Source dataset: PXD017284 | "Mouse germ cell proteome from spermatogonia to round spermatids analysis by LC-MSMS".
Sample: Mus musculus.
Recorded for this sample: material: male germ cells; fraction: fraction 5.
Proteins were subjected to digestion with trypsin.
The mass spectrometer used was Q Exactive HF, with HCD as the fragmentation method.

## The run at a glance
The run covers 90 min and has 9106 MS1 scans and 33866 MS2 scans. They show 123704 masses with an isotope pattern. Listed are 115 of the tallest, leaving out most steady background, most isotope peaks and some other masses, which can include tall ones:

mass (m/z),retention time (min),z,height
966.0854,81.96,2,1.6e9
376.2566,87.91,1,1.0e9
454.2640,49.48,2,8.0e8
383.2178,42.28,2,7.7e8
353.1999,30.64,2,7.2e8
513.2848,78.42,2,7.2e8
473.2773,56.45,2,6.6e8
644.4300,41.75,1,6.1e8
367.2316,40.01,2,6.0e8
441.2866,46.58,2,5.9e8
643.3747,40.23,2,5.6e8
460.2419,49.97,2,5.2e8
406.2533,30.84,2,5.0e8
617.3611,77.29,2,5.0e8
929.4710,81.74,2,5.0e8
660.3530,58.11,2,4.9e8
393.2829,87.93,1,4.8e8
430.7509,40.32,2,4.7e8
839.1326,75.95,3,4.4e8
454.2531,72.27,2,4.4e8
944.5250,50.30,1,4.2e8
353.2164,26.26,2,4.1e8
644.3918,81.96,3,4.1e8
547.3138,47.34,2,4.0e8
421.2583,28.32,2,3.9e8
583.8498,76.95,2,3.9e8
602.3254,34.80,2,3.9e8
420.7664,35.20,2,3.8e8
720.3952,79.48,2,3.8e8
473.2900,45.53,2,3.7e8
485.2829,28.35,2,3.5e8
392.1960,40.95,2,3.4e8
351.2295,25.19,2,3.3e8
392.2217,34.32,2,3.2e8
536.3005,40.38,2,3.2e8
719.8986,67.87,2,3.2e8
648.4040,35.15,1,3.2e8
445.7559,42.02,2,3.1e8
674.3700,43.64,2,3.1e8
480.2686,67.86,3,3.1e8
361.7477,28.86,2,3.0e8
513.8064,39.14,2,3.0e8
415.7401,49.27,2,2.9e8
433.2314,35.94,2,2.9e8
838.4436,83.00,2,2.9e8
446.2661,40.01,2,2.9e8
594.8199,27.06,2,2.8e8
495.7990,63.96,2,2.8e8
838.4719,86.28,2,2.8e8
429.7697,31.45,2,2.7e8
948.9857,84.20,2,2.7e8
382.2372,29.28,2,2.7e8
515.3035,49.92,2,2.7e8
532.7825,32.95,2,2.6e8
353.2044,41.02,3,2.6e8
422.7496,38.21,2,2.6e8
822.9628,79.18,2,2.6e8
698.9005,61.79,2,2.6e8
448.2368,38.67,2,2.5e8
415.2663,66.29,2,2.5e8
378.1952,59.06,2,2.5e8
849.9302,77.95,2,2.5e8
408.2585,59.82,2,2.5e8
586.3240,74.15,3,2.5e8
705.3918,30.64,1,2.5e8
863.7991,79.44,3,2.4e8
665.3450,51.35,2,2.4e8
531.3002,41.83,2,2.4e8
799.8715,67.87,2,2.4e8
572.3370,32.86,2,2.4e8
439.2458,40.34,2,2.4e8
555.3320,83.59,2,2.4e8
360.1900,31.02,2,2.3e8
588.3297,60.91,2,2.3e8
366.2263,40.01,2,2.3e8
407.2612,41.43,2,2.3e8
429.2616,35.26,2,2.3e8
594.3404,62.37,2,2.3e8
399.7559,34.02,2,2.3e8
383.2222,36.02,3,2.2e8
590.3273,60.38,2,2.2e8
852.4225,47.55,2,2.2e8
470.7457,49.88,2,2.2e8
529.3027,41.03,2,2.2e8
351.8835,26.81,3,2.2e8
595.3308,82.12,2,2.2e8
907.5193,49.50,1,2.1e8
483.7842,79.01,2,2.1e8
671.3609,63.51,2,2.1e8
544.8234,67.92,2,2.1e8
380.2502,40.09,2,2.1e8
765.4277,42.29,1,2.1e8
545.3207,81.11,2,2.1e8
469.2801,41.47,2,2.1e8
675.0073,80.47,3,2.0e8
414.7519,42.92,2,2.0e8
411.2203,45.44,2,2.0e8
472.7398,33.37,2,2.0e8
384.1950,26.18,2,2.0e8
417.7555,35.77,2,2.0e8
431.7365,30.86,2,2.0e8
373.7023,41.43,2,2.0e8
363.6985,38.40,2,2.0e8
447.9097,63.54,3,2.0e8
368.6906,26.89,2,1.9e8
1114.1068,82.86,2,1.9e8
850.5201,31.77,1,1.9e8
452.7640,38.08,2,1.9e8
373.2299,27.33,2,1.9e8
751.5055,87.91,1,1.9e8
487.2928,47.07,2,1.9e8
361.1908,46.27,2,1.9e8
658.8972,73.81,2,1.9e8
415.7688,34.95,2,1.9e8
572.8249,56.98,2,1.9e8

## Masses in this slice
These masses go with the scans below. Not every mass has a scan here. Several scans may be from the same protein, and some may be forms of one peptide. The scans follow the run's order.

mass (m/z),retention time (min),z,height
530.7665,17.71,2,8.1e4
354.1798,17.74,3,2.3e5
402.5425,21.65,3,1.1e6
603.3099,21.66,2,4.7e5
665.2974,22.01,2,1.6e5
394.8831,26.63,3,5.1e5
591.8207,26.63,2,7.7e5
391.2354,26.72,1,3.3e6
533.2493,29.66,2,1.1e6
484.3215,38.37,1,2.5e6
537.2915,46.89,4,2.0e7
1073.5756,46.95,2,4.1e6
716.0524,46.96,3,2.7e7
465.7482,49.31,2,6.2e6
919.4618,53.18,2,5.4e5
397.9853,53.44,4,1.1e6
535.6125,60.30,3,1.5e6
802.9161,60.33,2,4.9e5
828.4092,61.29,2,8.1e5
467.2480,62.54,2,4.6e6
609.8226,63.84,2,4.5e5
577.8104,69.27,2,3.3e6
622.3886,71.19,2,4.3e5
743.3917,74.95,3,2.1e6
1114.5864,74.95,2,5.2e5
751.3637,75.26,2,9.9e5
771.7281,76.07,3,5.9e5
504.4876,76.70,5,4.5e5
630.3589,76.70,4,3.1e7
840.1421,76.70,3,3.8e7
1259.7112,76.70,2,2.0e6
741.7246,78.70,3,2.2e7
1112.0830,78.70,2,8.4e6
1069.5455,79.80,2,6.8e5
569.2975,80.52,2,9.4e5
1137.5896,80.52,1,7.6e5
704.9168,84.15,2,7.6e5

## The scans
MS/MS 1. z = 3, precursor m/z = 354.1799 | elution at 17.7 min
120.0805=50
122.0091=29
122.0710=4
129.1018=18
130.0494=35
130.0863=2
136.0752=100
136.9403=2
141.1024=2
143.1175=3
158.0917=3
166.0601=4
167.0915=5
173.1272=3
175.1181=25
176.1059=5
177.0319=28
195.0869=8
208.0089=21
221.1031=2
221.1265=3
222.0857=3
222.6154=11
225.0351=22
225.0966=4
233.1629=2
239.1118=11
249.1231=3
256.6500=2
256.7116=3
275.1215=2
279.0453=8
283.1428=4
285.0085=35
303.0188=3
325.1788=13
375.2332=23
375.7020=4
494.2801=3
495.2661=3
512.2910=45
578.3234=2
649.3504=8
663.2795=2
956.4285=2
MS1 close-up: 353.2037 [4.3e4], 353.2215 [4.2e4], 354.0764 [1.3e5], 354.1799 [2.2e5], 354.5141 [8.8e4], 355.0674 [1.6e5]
Sequence: YFTHHSIR
Chance of being right: 99%
Source protein: Polyamine-transporting ATPase 13A3 (Atp13a3, Q5XF89)
Ion assignments: 136.0752 -> immonium Y, 120.0805 -> immonium F, 512.2910 -> y4, 175.1181 -> y1, 375.2332 -> y3, 325.1788 -> y5++, 239.1118 -> int TH, 649.3504 -> y5, 225.0966 -> int HS, 375.7020 -> y6++, 283.1428 -> a2, 158.0917 -> y1-NH3, 221.1265 -> int FT-CO, 249.1231 -> int FT, 494.2801 -> y4-H2O, 495.2661 -> y4-NH3, 275.1215 -> b4++, 256.6500 -> y4++, 221.1031 -> int TH-H2O

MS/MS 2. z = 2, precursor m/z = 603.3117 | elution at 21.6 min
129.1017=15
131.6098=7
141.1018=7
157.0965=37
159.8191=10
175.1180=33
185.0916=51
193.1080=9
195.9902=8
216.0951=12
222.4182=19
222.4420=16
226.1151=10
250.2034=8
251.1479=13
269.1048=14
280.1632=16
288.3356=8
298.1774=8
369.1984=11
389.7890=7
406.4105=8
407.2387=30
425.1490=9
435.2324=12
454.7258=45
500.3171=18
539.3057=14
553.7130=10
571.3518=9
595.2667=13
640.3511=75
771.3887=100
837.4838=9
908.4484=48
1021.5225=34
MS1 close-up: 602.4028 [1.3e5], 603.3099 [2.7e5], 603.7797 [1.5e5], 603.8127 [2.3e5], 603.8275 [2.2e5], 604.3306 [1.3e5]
Sequence: SPLHMTAVHGR
Chance of being right: 99%
Source protein: Serine/threonine-protein phosphatase 6 regulatory ankyrin repeat subunit B (Ankrd44, B2RXR6)
Ion assignments: 771.3887 -> y7, 640.3511 -> y6, 185.0916 -> b2, 908.4484 -> y8, 454.7258 -> y8++, 157.0965 -> a2, 1021.5225 -> y9, 175.1180 -> y1, 407.2387 -> a4, 280.1632 -> b3-H2O, 539.3057 -> y5, 269.1048 -> int HM, 251.1479 -> int LH, 435.2324 -> b4, 369.1984 -> y3, 298.1774 -> b3

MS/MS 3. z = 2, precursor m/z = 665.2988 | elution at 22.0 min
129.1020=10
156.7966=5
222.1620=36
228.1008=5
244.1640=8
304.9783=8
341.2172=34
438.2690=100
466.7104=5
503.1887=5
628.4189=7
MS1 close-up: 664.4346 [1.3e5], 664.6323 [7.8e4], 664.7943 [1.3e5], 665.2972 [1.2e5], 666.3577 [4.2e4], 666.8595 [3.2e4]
Sequence: DMSPSEGDVAPPK
Chance of being right: 60%
Source protein: Capping protein inhibiting regulator of actin like (Cracdl, E9Q3M9), if the peptide is right
Ion assignments: 341.2172 -> y3, 129.1020 -> y1-H2O, 244.1640 -> y2

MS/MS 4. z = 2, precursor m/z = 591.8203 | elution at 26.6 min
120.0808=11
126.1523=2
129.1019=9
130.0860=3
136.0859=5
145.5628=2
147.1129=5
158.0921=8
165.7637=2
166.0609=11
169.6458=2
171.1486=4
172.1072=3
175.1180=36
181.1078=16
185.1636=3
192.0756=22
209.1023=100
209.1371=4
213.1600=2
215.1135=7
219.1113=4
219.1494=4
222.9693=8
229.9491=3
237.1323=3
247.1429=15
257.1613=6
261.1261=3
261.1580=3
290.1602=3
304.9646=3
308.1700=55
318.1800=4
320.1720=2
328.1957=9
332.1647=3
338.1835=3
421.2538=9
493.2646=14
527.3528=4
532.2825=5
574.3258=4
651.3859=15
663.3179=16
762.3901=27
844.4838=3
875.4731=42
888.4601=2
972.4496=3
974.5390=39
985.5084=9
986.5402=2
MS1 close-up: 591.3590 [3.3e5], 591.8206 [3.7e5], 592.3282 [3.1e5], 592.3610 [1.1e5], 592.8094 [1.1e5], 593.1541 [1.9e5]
Sequence: AHVIVMAATNR
Chance of being right: 99%
Source protein: Transitional endoplasmic reticulum ATPase (Vcp, Q01853)
Ion assignments: 209.1023 -> b2, 308.1700 -> b3, 875.4731 -> y8, 974.5390 -> y9, 175.1180 -> y1, 762.3901 -> y7, 663.3179 -> y6, 181.1078 -> a2, 421.2538 -> b4, 158.0921 -> y1-NH3, 532.2825 -> y5, 209.1371 -> int HV-CO, 185.1636 -> int VI-CO, 290.1602 -> b3-H2O, 237.1323 -> int HV, 332.1647 -> y6++, 213.1600 -> int VI

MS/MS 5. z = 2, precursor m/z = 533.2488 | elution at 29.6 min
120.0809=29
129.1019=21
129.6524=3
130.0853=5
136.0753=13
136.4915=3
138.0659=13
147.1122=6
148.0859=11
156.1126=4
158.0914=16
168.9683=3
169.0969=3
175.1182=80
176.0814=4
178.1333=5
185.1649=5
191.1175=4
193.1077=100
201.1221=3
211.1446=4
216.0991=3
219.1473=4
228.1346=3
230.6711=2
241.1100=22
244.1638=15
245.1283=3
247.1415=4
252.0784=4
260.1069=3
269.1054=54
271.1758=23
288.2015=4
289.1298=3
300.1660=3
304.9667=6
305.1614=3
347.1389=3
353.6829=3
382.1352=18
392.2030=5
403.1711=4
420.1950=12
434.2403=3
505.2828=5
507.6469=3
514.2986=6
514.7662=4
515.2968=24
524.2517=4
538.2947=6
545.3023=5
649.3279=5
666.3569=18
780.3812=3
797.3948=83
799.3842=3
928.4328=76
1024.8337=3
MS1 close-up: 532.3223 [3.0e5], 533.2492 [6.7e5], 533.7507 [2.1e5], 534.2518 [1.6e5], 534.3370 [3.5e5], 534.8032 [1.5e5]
Sequence: HMMQSYLR
Chance of being right: 99%
Source protein: Sorting nexin-33 (Snx33, Q4VAA7)
Ion assignments: 797.3948 -> y6, 175.1182 -> y1, 928.4328 -> y7, 269.1054 -> b2, 271.1758 -> y2-NH3, 241.1100 -> a2, 666.3569 -> y5, 382.1352 -> b3-H2O, 158.0914 -> y1-NH3, 136.0753 -> immonium Y, 538.2947 -> y4, 649.3279 -> y5-NH3, 288.2015 -> y2, 347.1389 -> int MQS, 260.1069 -> int MQ, 434.2403 -> y3-NH3, 216.0991 -> int QS

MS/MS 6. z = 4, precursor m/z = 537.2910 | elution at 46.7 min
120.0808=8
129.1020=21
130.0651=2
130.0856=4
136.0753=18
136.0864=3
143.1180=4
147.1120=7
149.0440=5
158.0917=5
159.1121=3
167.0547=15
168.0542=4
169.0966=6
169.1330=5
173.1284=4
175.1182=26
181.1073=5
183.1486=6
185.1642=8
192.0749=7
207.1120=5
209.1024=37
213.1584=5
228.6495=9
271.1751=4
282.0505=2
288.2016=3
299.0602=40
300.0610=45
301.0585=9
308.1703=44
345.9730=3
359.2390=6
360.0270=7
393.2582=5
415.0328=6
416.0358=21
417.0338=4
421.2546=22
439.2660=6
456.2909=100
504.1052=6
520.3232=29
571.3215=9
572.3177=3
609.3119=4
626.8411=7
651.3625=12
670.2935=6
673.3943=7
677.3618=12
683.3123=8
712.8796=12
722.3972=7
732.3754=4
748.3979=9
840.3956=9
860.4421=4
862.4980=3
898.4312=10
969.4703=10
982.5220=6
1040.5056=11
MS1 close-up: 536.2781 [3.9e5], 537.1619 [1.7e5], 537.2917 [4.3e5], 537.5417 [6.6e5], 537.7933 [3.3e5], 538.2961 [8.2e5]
Against scan 4, the neutral mass is about 963.51 Da heavier. Shared peaks include scan 4's b2, b3, b4 and y1.
Sequence: AHVIVMAATNRPNSIDPALR
Chance of being right: 99%
Source protein: Transitional endoplasmic reticulum ATPase (Vcp, Q01853)
Ion assignments: 456.2909 -> y4, 308.1703 -> b3, 209.1024 -> b2, 520.3232 -> b5, 175.1182 -> y1, 421.2546 -> b4, 677.3618 -> y12++, 712.8796 -> y13++, 651.3625 -> b6, 748.3979 -> y14++, 571.3215 -> y5, 228.6495 -> y4++, 185.1642 -> int VI-CO, 626.8411 -> y11++, 722.3972 -> b7, 359.2390 -> y3, 439.2660 -> y4-NH3, 169.0966 -> int PA, 982.5220 -> y9, 213.1584 -> int VI, 158.0917 -> y1-NH3, 181.1073 -> a2, 393.2582 -> a4, 271.1751 -> y2-NH3, 288.2016 -> y2

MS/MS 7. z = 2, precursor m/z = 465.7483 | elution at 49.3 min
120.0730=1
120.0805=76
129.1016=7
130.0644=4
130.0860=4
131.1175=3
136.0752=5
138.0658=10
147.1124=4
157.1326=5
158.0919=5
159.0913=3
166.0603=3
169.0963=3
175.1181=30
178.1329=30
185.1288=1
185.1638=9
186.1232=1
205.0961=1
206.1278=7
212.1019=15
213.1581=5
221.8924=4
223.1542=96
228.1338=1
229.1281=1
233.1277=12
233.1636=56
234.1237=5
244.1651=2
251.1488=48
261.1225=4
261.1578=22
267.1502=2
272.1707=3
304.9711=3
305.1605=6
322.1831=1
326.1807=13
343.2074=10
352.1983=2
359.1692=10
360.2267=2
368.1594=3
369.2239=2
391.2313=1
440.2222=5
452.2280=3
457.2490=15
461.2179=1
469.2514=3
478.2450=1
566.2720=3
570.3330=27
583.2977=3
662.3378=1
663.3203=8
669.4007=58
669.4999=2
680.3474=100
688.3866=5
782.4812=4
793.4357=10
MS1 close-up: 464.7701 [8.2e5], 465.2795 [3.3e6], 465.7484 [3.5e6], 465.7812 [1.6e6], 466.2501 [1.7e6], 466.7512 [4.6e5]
Sequence: HLPNFFR
Chance of being right: 99%
Source protein: tRNA (guanine-N(7)-)-methyltransferase (Mettl1, Q9Z120)
Ion assignments: 680.3474 -> y5, 223.1542 -> a2, 120.0805 -> immonium F, 251.1488 -> b2, 175.1181 -> y1, 212.1019 -> int PN, 793.4357 -> y6, 359.1692 -> int PNF, 663.3203 -> y5-NH3, 305.1605 -> b5++, 158.0919 -> y1-NH3, 452.2280 -> y3-NH3, 566.2720 -> y4-NH3, 583.2977 -> y4, 469.2514 -> y3, 322.1831 -> y2

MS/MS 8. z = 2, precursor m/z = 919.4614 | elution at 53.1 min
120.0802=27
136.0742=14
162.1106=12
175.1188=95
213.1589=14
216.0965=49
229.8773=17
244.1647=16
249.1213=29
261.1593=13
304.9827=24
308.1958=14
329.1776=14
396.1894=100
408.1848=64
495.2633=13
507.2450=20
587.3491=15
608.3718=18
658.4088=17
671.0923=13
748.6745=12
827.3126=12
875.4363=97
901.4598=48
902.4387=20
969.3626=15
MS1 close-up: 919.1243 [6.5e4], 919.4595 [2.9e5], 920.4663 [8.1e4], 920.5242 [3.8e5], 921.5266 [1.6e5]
Sequence: no peptide assigned

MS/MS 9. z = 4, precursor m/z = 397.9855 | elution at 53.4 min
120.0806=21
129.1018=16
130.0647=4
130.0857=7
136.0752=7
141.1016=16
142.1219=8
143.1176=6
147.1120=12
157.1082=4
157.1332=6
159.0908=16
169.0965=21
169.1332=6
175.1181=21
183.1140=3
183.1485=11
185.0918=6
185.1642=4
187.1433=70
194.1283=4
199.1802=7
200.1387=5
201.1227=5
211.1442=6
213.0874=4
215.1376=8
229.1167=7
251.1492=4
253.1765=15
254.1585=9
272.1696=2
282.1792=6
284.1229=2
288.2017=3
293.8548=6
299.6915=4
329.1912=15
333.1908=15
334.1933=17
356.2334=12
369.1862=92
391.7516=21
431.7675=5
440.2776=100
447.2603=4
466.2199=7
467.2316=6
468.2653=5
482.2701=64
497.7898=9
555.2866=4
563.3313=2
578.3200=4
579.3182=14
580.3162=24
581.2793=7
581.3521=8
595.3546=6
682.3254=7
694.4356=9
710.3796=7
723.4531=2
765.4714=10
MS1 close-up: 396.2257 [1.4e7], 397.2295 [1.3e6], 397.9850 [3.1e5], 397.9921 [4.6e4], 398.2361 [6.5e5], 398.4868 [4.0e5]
Sequence: RPDIIDPAILRPGR
Chance of being right: 45%
Other possibilities: RPDILDPALLRPGR [25%]; RPDLLDPALLRPGR [15%]; RPDLIDPALLRPGR [10%]
Source protein: Transitional endoplasmic reticulum ATPase (Vcp, Q01853) (or a close relative)
Ion assignments for the first candidate: 440.2776 -> y8++, 369.1862 -> b3, 482.2701 -> b4, 175.1181 -> y1, 169.0965 -> int PA, 391.7516 -> y7++, 141.1016 -> int PA-CO, 329.1912 -> y3, 356.2334 -> y6++, 765.4714 -> y7-NH3, 497.7898 -> y9++, 694.4356 -> y6-NH3, 254.1585 -> b2, 581.3521 -> y5-NH3, 229.1167 -> int DI, 710.3796 -> b6, 595.3546 -> b5, 185.0918 -> int PD-CO, 282.1792 -> int PAI, 293.8548 -> y8+++, 201.1227 -> int DI-CO, 431.7675 -> y8-NH3++, 468.2653 -> y4-NH3, 213.0874 -> int PD, 299.6915 -> y5++, 157.1082 -> y1-H2O, 284.1229 -> int DPA

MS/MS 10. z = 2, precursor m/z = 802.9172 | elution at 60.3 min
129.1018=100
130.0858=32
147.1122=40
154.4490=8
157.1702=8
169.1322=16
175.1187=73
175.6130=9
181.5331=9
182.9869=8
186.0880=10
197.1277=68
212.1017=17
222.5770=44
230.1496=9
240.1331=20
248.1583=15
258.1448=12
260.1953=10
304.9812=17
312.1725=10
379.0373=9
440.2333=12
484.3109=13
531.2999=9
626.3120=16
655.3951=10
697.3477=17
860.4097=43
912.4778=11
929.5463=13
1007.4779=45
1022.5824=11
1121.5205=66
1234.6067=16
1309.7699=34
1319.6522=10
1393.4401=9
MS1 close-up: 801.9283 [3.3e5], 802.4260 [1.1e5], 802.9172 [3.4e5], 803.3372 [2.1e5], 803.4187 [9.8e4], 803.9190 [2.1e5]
Sequence: KELLNFYAWQHR
Chance of being right: 99%
Source protein: Ribosomal RNA-processing protein 7 homolog A (Rrp7a, Q9D1C9)
Ion assignments: 175.1187 -> y1, 1121.5205 -> y8, 1007.4779 -> y7, 860.4097 -> y6, 240.1331 -> b2-H2O, 697.3477 -> y5, 1234.6067 -> y9, 626.3120 -> y4, 484.3109 -> b4, 258.1448 -> b2, 440.2333 -> y3, 312.1725 -> y2, 230.1496 -> a2

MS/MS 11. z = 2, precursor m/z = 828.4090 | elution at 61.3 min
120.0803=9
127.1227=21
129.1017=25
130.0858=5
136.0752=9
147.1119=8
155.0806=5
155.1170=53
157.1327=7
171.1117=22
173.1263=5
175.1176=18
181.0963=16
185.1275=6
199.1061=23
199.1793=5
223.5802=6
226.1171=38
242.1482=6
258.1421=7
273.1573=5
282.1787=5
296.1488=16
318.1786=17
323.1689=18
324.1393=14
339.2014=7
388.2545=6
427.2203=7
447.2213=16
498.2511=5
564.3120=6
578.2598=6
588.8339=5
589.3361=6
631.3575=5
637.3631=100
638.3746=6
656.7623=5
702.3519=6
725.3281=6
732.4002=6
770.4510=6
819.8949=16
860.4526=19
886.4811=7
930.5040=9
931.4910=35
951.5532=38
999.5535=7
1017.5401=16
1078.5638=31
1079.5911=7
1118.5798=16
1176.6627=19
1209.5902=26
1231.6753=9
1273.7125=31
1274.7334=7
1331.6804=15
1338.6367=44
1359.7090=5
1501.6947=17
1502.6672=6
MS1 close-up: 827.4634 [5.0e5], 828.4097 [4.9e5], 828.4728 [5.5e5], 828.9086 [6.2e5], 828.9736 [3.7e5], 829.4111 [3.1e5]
Sequence: (+26)-KYEMFAQTLQQSR
Chance of being right: 80%
Source protein: Transitional endoplasmic reticulum ATPase (Vcp, Q01853), if the peptide is right
Ion assignments: 155.1170 -> b1, 1338.6367 -> y11, 931.4910 -> y8, 1078.5638 -> y9, 1209.5902 -> y10, 127.1227 -> a1, 860.4526 -> y7, 175.1176 -> y1, 318.1786 -> b2, 1501.6947 -> y12, 819.8949 -> parent-NH3++, 447.2213 -> b3, 120.0803 -> immonium F, 136.0752 -> immonium Y, 732.4002 -> y6, 725.3281 -> b5, 578.2598 -> b4

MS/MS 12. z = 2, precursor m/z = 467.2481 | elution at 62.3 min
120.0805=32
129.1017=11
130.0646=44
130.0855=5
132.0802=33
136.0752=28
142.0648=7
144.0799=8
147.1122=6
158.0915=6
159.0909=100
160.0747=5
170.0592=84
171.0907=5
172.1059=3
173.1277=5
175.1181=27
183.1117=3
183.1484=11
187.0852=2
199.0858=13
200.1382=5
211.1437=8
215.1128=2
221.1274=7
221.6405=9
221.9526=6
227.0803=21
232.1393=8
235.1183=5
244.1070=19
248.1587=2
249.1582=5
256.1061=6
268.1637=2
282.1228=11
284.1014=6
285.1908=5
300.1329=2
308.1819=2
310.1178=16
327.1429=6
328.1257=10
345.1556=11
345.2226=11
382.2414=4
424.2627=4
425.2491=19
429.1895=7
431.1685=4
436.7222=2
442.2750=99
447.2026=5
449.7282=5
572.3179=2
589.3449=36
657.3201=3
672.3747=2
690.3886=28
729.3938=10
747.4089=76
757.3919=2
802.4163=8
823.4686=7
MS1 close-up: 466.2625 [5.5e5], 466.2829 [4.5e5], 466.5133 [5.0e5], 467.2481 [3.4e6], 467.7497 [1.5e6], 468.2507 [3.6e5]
Sequence: WGTFPLGR
Chance of being right: 99%
Source protein: Ribosomal biogenesis protein LAS1L (Las1l, A2BE28)
Ion assignments: 159.0909 -> immonium W, 442.2750 -> y4, 747.4089 -> y7, 589.3449 -> y5, 120.0805 -> immonium F, 690.3886 -> y6, 175.1181 -> y1, 244.1070 -> b2, 425.2491 -> y4-NH3, 183.1484 -> int PL-CO, 345.2226 -> y3, 345.1556 -> b3, 729.3938 -> y7-H2O, 221.6405 -> y4++, 232.1393 -> y2, 211.1437 -> int PL, 158.0915 -> y1-NH3, 327.1429 -> b3-H2O, 424.2627 -> y4-H2O, 572.3179 -> y5-NH3, 215.1128 -> y2-NH3, 268.1637 -> int PLG, 672.3747 -> y6-H2O

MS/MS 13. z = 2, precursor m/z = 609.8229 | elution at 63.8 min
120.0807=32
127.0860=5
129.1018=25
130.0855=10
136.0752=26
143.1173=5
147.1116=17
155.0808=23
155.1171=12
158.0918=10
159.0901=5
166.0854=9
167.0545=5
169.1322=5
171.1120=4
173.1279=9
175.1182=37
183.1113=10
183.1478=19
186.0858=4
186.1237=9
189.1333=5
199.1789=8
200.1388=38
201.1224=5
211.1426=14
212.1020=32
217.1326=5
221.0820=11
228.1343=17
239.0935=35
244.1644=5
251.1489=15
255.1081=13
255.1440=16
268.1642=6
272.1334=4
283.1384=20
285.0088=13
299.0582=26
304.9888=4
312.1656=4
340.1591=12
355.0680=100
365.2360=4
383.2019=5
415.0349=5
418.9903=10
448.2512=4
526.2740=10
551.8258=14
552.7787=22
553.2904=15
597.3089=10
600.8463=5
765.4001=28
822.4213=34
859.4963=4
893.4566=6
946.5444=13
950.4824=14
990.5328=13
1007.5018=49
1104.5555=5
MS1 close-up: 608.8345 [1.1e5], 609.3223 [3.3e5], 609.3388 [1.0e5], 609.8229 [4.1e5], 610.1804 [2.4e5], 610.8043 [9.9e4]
Sequence: LPGGAGPAAGFFR via the M+1 peak
Chance of being right: 99%
Source protein: Rho GTPase-activating protein 19 (Arhgap19, Q8BRH3)
Ion assignments: 1007.5018 -> y11, 175.1182 -> y1, 822.4213 -> y8, 212.1020 -> int PGG, 120.0807 -> immonium F, 765.4001 -> y7, 552.7787 -> y12++, 283.1384 -> int PGGA, 183.1478 -> a2, 950.4824 -> y10, 211.1426 -> b2, 340.1591 -> int PGGAG, 597.3089 -> y5, 526.2740 -> y4, 158.0918 -> y1-NH3, 268.1642 -> b3, 893.4566 -> y9, 383.2019 -> y7++, 1104.5555 -> y12, 186.0858 -> int GGA

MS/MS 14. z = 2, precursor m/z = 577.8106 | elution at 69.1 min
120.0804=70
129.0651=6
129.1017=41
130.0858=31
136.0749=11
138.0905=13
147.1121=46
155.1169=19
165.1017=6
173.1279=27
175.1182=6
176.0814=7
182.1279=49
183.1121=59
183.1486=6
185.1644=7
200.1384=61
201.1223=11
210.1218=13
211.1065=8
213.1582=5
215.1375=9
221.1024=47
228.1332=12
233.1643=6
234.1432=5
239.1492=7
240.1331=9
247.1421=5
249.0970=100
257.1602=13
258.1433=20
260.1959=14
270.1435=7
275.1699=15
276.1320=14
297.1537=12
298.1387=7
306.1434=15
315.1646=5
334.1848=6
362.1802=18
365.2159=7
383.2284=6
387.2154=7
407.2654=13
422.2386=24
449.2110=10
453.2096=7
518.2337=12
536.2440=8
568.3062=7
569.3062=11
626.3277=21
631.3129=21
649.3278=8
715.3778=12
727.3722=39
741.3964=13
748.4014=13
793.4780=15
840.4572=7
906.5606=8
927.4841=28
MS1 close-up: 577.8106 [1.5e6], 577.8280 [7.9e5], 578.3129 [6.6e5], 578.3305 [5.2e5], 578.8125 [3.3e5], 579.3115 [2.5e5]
Sequence: QVSITGFFQK
Chance of being right: 99%
Source protein: DNA polymerase delta subunit 3 (Pold3, Q9EQ28)
Ion assignments: 120.0804 -> immonium F, 200.1384 -> a2, 147.1121 -> y1, 129.1017 -> y1-H2O, 727.3722 -> y6, 130.0858 -> y1-NH3, 927.4841 -> y8, 422.2386 -> y3, 626.3277 -> y5, 258.1433 -> y2-NH3, 306.1434 -> int TGF, 275.1699 -> y2, 257.1602 -> y2-H2O, 210.1218 -> b2-H2O, 228.1332 -> b2, 297.1537 -> b3-H2O, 715.3778 -> b7-H2O, 569.3062 -> y4, 211.1065 -> b2-NH3, 840.4572 -> y7, 568.3062 -> b6-H2O, 453.2096 -> int TGFF, 298.1387 -> b3-NH3, 315.1646 -> b3

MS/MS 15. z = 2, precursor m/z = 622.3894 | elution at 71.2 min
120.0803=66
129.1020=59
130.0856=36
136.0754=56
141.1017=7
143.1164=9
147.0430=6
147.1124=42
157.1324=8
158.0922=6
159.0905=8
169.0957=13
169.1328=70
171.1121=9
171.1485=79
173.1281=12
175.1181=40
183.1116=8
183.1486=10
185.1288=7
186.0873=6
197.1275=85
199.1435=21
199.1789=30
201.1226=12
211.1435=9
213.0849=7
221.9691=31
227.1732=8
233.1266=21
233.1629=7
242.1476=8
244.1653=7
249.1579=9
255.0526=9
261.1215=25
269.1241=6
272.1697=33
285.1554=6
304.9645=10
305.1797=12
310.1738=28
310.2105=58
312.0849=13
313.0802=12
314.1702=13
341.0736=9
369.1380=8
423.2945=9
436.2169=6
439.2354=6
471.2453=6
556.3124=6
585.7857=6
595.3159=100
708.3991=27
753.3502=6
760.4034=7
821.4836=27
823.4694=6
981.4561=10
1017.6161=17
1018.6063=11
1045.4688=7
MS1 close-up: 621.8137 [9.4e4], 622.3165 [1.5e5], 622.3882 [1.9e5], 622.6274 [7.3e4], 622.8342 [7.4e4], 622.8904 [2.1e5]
Sequence: LIPVILPPEPR
Chance of being right: 99%
Source protein: Capping protein inhibiting regulator of actin like (Cracdl, E9Q3M9)
Ion assignments: 595.3159 -> y5, 310.2105 -> int IPV, 175.1181 -> y1, 272.1697 -> y2, 199.1789 -> a2, 821.4836 -> y7, 708.3991 -> y6, 423.2945 -> b4, 227.1732 -> b2, 158.0922 -> y1-NH3

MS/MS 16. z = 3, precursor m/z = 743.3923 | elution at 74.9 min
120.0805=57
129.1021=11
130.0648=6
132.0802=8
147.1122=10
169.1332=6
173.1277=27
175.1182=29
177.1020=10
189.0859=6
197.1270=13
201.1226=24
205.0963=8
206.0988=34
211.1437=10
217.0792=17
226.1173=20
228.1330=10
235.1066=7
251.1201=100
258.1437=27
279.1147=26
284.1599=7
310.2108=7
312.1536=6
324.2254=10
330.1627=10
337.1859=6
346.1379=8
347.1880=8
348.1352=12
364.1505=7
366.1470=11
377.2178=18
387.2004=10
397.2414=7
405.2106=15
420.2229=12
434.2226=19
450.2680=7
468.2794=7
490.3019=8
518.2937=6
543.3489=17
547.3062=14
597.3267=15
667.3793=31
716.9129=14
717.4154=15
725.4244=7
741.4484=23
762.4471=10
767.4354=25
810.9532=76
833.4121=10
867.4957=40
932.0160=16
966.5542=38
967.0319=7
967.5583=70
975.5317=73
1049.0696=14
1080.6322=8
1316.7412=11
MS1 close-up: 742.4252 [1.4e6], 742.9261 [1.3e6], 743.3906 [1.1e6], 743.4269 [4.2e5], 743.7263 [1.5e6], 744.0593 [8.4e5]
Sequence: MFSELSTVGSTGIRPTYILR
Chance of being right: 99%
Source protein: Ribosomal biogenesis protein LAS1L (Las1l, A2BE28)
Ion assignments: 251.1201 -> a2, 810.9532 -> y15++, 975.5317 -> y18++, 120.0805 -> immonium F, 867.4957 -> y16++, 667.3793 -> y12++, 175.1182 -> y1, 279.1147 -> b2, 767.4354 -> y14++, 217.0792 -> int SE, 932.0160 -> y17++, 717.4154 -> y13++ iso1, 716.9129 -> y13++, 1049.0696 -> y19++, 348.1352 -> b3-H2O, 366.1470 -> b3, 330.1627 -> int SEL, 762.4471 -> y6, 346.1379 -> int FSE-H2O, 364.1505 -> int FSE, 235.1066 -> int FS, 189.0859 -> int ST, 312.1536 -> int SEL-H2O
Probably co-isolated: SLGFLPQPTPLSVK, 2+, precursor 742.43. Ions: 147.1122 -> y1, 201.1226 -> b2, 258.1437 -> b3, 405.2106 -> b4, 518.2937 -> b5, 543.3489 -> y5, 741.4484 -> y7, 966.5542 -> y9

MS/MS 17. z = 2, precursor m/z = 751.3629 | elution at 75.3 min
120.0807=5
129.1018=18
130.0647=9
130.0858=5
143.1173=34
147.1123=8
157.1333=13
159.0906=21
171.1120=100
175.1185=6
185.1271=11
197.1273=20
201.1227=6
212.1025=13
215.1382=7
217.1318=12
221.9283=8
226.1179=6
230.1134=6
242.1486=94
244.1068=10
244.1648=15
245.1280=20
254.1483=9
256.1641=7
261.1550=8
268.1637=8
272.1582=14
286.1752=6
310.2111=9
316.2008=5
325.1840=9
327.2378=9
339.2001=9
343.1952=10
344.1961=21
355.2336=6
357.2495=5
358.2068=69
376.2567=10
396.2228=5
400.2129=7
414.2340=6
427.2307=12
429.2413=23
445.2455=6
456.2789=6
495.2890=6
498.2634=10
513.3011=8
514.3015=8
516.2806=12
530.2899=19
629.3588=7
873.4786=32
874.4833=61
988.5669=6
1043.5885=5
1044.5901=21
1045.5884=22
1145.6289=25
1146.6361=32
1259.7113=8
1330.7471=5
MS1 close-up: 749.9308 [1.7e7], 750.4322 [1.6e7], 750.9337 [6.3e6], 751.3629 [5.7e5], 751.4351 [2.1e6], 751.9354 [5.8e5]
Sequence: none found

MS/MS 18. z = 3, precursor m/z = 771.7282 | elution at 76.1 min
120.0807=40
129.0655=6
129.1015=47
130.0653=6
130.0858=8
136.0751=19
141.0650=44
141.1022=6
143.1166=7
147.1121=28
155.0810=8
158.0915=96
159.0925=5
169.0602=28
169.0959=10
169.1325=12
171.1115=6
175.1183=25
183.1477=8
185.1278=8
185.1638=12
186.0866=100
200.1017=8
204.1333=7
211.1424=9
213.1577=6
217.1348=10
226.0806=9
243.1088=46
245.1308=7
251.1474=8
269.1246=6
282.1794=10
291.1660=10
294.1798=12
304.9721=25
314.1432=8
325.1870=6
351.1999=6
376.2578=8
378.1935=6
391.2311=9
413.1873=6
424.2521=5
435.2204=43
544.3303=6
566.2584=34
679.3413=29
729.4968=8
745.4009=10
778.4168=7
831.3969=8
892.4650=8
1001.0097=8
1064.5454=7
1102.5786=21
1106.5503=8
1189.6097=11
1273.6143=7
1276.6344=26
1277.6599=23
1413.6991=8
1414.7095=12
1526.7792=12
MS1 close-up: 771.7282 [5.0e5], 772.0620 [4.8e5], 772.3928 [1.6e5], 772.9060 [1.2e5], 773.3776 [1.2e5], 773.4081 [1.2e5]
Sequence: NAGASSSLVLHSSPLNVLMGSSGK
Chance of being right: 99%
Source protein: Protein NEDD1 (Nedd1, P33215)
Ion assignments: 186.0866 -> b2, 158.0915 -> a2, 129.1015 -> y1-H2O, 243.1088 -> b3, 435.2204 -> y5, 566.2584 -> y6, 679.3413 -> y7, 169.0602 -> b2-NH3, 147.1121 -> y1, 1276.6344 -> y13, 1102.5786 -> y11, 185.1638 -> int LV-CO, 1414.7095 -> y14 iso1, 1526.7792 -> y15, 1189.6097 -> y12, 217.1348 -> int LM-CO, 291.1660 -> y3, 226.0806 -> b3-NH3, 211.1424 -> int PL, 314.1432 -> b4, 130.0858 -> y1-NH3, 183.1477 -> int PL-CO, 251.1474 -> int LH, 1106.5503 -> b12-H2O, 200.1017 -> int AGA, 892.4650 -> y9, 1413.6991 -> y14, 245.1308 -> int LM, 1064.5454 -> y22++, 778.4168 -> y8, 204.1333 -> y2, 213.1577 -> int LV, 129.0655 -> int AG, 325.1870 -> int PLN, 378.1935 -> y4, 424.2521 -> int PLNV

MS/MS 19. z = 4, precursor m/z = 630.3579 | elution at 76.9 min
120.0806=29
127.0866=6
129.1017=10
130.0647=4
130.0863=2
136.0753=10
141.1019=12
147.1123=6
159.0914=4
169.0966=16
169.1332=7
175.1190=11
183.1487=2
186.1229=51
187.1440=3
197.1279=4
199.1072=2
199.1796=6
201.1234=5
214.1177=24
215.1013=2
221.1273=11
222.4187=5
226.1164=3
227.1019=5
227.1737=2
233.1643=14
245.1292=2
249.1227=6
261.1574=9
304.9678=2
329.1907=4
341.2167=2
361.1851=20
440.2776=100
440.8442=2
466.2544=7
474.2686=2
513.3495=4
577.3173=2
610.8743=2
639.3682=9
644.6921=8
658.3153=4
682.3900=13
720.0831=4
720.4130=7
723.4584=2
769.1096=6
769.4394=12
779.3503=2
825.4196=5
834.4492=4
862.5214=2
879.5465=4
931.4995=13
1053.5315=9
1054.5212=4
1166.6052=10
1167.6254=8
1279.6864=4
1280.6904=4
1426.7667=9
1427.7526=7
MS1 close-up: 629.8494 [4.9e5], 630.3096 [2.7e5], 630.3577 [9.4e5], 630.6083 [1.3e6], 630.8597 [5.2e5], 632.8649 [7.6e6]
Sequence: NVFIIGATNRPDIIDPAILRPGR
Chance of being right: 90%
Source protein: Transitional endoplasmic reticulum ATPase (Vcp, Q01853)
Ion assignments: 440.2776 -> y8++, 186.1229 -> a2, 120.0806 -> immonium F, 214.1177 -> b2, 361.1851 -> b3, 169.0966 -> int PA, 233.1643 -> int FI-CO, 682.3900 -> y19+++, 769.4394 -> y21+++ iso1, 141.1019 -> int PA-CO, 175.1190 -> y1, 261.1574 -> int FI, 644.6921 -> y18+++, 720.4130 -> y20+++ iso1, 199.1796 -> int II-CO, 769.1096 -> y21+++, 720.0831 -> y20+++, 879.5465 -> y8, 329.1907 -> y3, 227.1737 -> int II, 862.5214 -> y8-NH3, 610.8743 -> y11++, 474.2686 -> b4

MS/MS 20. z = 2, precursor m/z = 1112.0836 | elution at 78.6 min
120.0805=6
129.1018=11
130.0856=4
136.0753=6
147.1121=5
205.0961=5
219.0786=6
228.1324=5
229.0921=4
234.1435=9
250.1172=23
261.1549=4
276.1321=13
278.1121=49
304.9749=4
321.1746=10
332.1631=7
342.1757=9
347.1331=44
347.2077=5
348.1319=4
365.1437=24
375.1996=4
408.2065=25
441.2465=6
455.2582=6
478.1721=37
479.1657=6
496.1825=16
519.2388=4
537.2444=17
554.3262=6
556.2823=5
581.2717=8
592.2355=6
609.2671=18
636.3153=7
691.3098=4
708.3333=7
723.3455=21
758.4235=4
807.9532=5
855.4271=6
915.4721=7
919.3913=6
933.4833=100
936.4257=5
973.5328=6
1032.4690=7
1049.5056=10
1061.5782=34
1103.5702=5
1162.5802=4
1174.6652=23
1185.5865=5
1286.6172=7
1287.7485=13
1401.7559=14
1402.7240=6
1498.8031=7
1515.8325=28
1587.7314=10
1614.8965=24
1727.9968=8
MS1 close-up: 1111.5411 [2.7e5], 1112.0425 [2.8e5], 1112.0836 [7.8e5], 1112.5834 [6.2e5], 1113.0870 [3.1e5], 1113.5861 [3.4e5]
Sequence: NYSMIVNNLLKPISVESSSK
Chance of being right: 99%
Source protein: Calcyclin-binding protein (Cacybp, Q9CXW3)
Ion assignments: 933.4833 -> y9, 278.1121 -> b2, 347.1331 -> b3-H2O, 478.1721 -> b4-H2O, 1061.5782 -> y10, 1515.8325 -> y14, 408.2065 -> y4, 365.1437 -> b3, 1614.8965 -> y15, 250.1172 -> a2, 1174.6652 -> y11, 723.3455 -> y7, 609.2671 -> b5, 537.2444 -> y5, 496.1825 -> b4, 1287.7485 -> y12, 129.1018 -> y1-H2O, 1049.5056 -> b9, 321.1746 -> y3, 342.1757 -> int NNL, 234.1435 -> y2, 581.2717 -> a5, 1727.9968 -> y16, 915.4721 -> y9-H2O, 1032.4690 -> b9-NH3, 1498.8031 -> y14-NH3, 332.1631 -> int SMI, 636.3153 -> y6, 708.3333 -> b6, 455.2582 -> int NNLL, 592.2355 -> b5-NH3, 919.3913 -> b8-NH3, 973.5328 -> y18++, 441.2465 -> int IVNN, 219.0786 -> int SM, 136.0753 -> immonium Y, 147.1121 -> y1, 1103.5702 -> parent-NH3++, 228.1324 -> int NL, 936.4257 -> b8, 807.9532 -> y15++, 229.0921 -> int NN, 1162.5802 -> b10, 519.2388 -> y5-H2O, 691.3098 -> b6-NH3, 758.4235 -> y14++, 130.0856 -> y1-NH3

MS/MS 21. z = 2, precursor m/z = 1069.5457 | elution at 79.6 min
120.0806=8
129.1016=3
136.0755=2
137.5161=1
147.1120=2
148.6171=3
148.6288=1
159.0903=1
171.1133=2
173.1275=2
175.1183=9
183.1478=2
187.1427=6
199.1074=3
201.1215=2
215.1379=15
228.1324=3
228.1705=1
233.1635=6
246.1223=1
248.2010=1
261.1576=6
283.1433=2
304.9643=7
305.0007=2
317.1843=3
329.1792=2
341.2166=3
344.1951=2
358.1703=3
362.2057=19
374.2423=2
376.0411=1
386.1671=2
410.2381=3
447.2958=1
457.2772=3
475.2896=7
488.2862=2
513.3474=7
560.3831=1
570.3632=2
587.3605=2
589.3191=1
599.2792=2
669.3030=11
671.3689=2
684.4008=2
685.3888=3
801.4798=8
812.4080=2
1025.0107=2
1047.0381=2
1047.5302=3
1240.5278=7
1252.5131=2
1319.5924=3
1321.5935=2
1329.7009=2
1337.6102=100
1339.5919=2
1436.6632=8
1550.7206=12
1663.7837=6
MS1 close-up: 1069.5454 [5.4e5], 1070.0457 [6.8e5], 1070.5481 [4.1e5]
Sequence: TLFILNVPPYC(cam)TQESLSR
Chance of being right: 90%
Source protein: Ribosomal RNA-processing protein 7 homolog A (Rrp7a, Q9D1C9)
Ion assignments: 1337.6102 -> y11, 362.2057 -> b3, 215.1379 -> b2, 1550.7206 -> y13, 669.3030 -> y11++, 175.1183 -> y1, 120.0806 -> immonium F, 801.4798 -> b7, 475.2896 -> b4, 187.1427 -> a2, 233.1635 -> int LF-CO, 261.1576 -> int LF, 457.2772 -> b4-H2O, 228.1324 -> int LN, 685.3888 -> b6-NH3, 1319.5924 -> y11-H2O, 341.2166 -> int ILN, 201.1215 -> int SL, 344.1951 -> b3-H2O, 374.2423 -> int LFI, 136.0755 -> immonium Y, 173.1275 -> int SL-CO, 684.4008 -> b6-H2O, 570.3632 -> b5-H2O, 488.2862 -> int FILN, 447.2958 -> a4

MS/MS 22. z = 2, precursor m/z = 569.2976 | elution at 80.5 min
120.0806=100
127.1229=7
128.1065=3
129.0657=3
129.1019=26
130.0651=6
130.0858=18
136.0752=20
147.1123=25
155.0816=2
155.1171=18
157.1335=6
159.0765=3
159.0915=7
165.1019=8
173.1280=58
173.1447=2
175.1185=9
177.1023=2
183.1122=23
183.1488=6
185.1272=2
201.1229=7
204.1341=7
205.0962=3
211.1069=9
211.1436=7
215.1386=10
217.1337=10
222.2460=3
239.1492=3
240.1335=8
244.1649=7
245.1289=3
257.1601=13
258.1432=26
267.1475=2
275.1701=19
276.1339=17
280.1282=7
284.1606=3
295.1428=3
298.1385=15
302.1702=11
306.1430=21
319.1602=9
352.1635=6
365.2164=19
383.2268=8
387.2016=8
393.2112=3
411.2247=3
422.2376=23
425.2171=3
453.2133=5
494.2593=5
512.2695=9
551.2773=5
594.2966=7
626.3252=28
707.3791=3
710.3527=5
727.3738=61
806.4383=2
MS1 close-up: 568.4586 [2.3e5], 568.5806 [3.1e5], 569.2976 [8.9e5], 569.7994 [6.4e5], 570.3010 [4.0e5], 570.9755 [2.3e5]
Against scan 14, the neutral mass is about 17.03 Da lighter. Recurring here: that scan's y1, y2, y3, y5 and y6. Moved by the same mass: that scan's b2 to 211.1069, b3 to 298.1385.
Sequence: (pyro)-QVSITGFFQK
Chance of being right: 99%
Source protein: DNA polymerase delta subunit 3 (Pold3, Q9EQ28)
Ion assignments: 120.0806 -> immonium F, 727.3738 -> y6, 173.1280 -> int SI-CO, 626.3252 -> y5, 129.1019 -> y1-H2O, 258.1432 -> y2-NH3, 147.1123 -> y1, 422.2376 -> y3, 183.1122 -> a2, 306.1430 -> int TGF, 275.1701 -> y2, 130.0858 -> y1-NH3, 276.1339 -> int FQ, 298.1385 -> b3, 257.1601 -> y2-H2O, 302.1702 -> int SIT, 215.1386 -> int IT, 512.2695 -> b5, 211.1069 -> b2, 383.2268 -> a4, 201.1229 -> int SI, 280.1282 -> b3-H2O, 352.1635 -> int GFF, 710.3527 -> y6-NH3, 453.2133 -> int TGFF, 494.2593 -> b5-H2O, 551.2773 -> b6-H2O, 393.2112 -> b4-H2O, 205.0962 -> int GF, 159.0765 -> int TG, 284.1606 -> int SIT-H2O, 295.1428 -> int FF, 411.2247 -> b4, 177.1023 -> int GF-CO, 267.1475 -> int FF-CO

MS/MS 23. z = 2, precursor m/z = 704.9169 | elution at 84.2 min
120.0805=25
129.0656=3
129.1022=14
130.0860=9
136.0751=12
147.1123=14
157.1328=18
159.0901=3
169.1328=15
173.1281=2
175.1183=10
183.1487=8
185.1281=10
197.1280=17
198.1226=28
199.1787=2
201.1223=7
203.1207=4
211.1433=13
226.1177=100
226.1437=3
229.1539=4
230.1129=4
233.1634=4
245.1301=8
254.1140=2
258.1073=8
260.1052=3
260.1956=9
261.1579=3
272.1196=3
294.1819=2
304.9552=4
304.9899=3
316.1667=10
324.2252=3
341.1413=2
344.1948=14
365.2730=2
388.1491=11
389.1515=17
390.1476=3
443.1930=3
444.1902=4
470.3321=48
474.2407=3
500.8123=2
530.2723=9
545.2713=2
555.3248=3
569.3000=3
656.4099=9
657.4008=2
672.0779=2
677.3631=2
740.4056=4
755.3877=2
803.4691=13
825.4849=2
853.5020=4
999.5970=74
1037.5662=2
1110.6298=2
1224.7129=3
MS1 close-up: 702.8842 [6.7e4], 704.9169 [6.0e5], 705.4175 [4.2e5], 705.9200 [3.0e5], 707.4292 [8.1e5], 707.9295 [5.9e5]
Sequence: ALPQPVFWPLLK
Chance of being right: 99%
Source protein: Pleckstrin homology domain-containing family M member 1 (Plekhm1, Q7TSI1)
Ion assignments: 999.5970 -> y8, 470.3321 -> y4, 120.0805 -> immonium F, 157.1328 -> a2, 344.1948 -> int PVF, 147.1123 -> y1, 129.1022 -> y1-H2O, 185.1281 -> b2, 260.1956 -> y2, 656.4099 -> y5, 130.0860 -> y1-NH3, 530.2723 -> int PVFW, 740.4056 -> int PVFWPL, 1224.7129 -> y10, 159.0901 -> immonium W, 324.2252 -> int PLL, 1110.6298 -> y9-NH3, 755.3877 -> int PQPVFW

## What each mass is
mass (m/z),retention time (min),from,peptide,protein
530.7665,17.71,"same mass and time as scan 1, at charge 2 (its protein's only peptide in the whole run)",YFTHHSIR,Atp13a3 (rests on one peptide)
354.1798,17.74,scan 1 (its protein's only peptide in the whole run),YFTHHSIR,Atp13a3 (rests on one peptide)
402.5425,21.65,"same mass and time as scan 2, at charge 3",SPLHMTAVHGR,Ankrd44
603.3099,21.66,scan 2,SPLHMTAVHGR,Ankrd44
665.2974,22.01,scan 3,DMSPSEGDVAPPK (uncertain),"Cracdl, if the peptide is right"
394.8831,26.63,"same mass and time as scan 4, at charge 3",AHVIVMAATNR,Vcp
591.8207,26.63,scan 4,AHVIVMAATNR,Vcp
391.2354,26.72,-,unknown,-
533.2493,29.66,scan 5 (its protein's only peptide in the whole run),HMMQSYLR,Snx33 (rests on one peptide)
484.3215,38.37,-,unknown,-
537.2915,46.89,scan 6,AHVIVMAATNRPNSIDPALR,Vcp
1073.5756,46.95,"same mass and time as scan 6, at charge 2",AHVIVMAATNRPNSIDPALR,Vcp
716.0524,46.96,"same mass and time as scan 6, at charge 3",AHVIVMAATNRPNSIDPALR,Vcp
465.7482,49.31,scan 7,HLPNFFR,Mettl1
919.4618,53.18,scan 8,unknown,-
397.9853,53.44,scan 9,RPDIIDPAILRPGR (I or L uncertain),Vcp (or a close relative)
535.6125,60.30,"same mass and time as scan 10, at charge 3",KELLNFYAWQHR,Rrp7a
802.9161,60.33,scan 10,KELLNFYAWQHR,Rrp7a
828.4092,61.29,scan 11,(+26)-KYEMFAQTLQQSR (uncertain),"Vcp, if the peptide is right"
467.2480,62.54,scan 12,WGTFPLGR,Las1l
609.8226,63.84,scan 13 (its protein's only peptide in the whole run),LPGGAGPAAGFFR via the M+1 peak,Arhgap19 (rests on one peptide)
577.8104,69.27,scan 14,QVSITGFFQK,Pold3
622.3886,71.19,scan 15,LIPVILPPEPR,Cracdl
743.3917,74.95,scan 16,MFSELSTVGSTGIRPTYILR,Las1l
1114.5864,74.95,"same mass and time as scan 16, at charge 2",MFSELSTVGSTGIRPTYILR,Las1l
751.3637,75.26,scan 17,unknown,-
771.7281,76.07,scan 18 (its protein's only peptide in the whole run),NAGASSSLVLHSSPLNVLMGSSGK,Nedd1 (rests on one peptide)
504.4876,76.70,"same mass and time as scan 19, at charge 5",NVFIIGATNRPDIIDPAILRPGR,Vcp
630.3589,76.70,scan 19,NVFIIGATNRPDIIDPAILRPGR,Vcp
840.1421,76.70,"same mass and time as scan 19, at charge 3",NVFIIGATNRPDIIDPAILRPGR,Vcp
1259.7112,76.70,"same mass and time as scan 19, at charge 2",NVFIIGATNRPDIIDPAILRPGR,Vcp
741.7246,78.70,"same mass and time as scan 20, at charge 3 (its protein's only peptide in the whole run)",NYSMIVNNLLKPISVESSSK,Cacybp (rests on one peptide)
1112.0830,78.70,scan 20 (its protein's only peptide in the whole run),NYSMIVNNLLKPISVESSSK,Cacybp (rests on one peptide)
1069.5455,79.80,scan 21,TLFILNVPPYC(cam)TQESLSR,Rrp7a
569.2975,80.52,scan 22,(pyro)-QVSITGFFQK,Pold3
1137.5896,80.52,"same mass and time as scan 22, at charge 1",(pyro)-QVSITGFFQK,Pold3
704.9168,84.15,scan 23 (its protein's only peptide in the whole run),ALPQPVFWPLLK,Plekhm1 (rests on one peptide)

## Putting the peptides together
- Scans 4, 6, 9 and 19: 4 peptides of Transitional endoplasmic reticulum ATPase (Vcp, Q01853). These scans cover residues 339-358 and 616-638 of its 806 residues. 1 of the peptides could also come from a close relative. Scan 11 may belong here too.
- Scans 10 and 21: 2 peptides of Ribosomal RNA-processing protein 7 homolog A (Rrp7a, Q9D1C9). These scans cover residues 60-77 and 236-247 of its 280 residues.
- Scans 12 and 16: 2 peptides of Ribosomal biogenesis protein LAS1L (Las1l, A2BE28). These scans cover residues 386-405 and 688-695 of its 776 residues.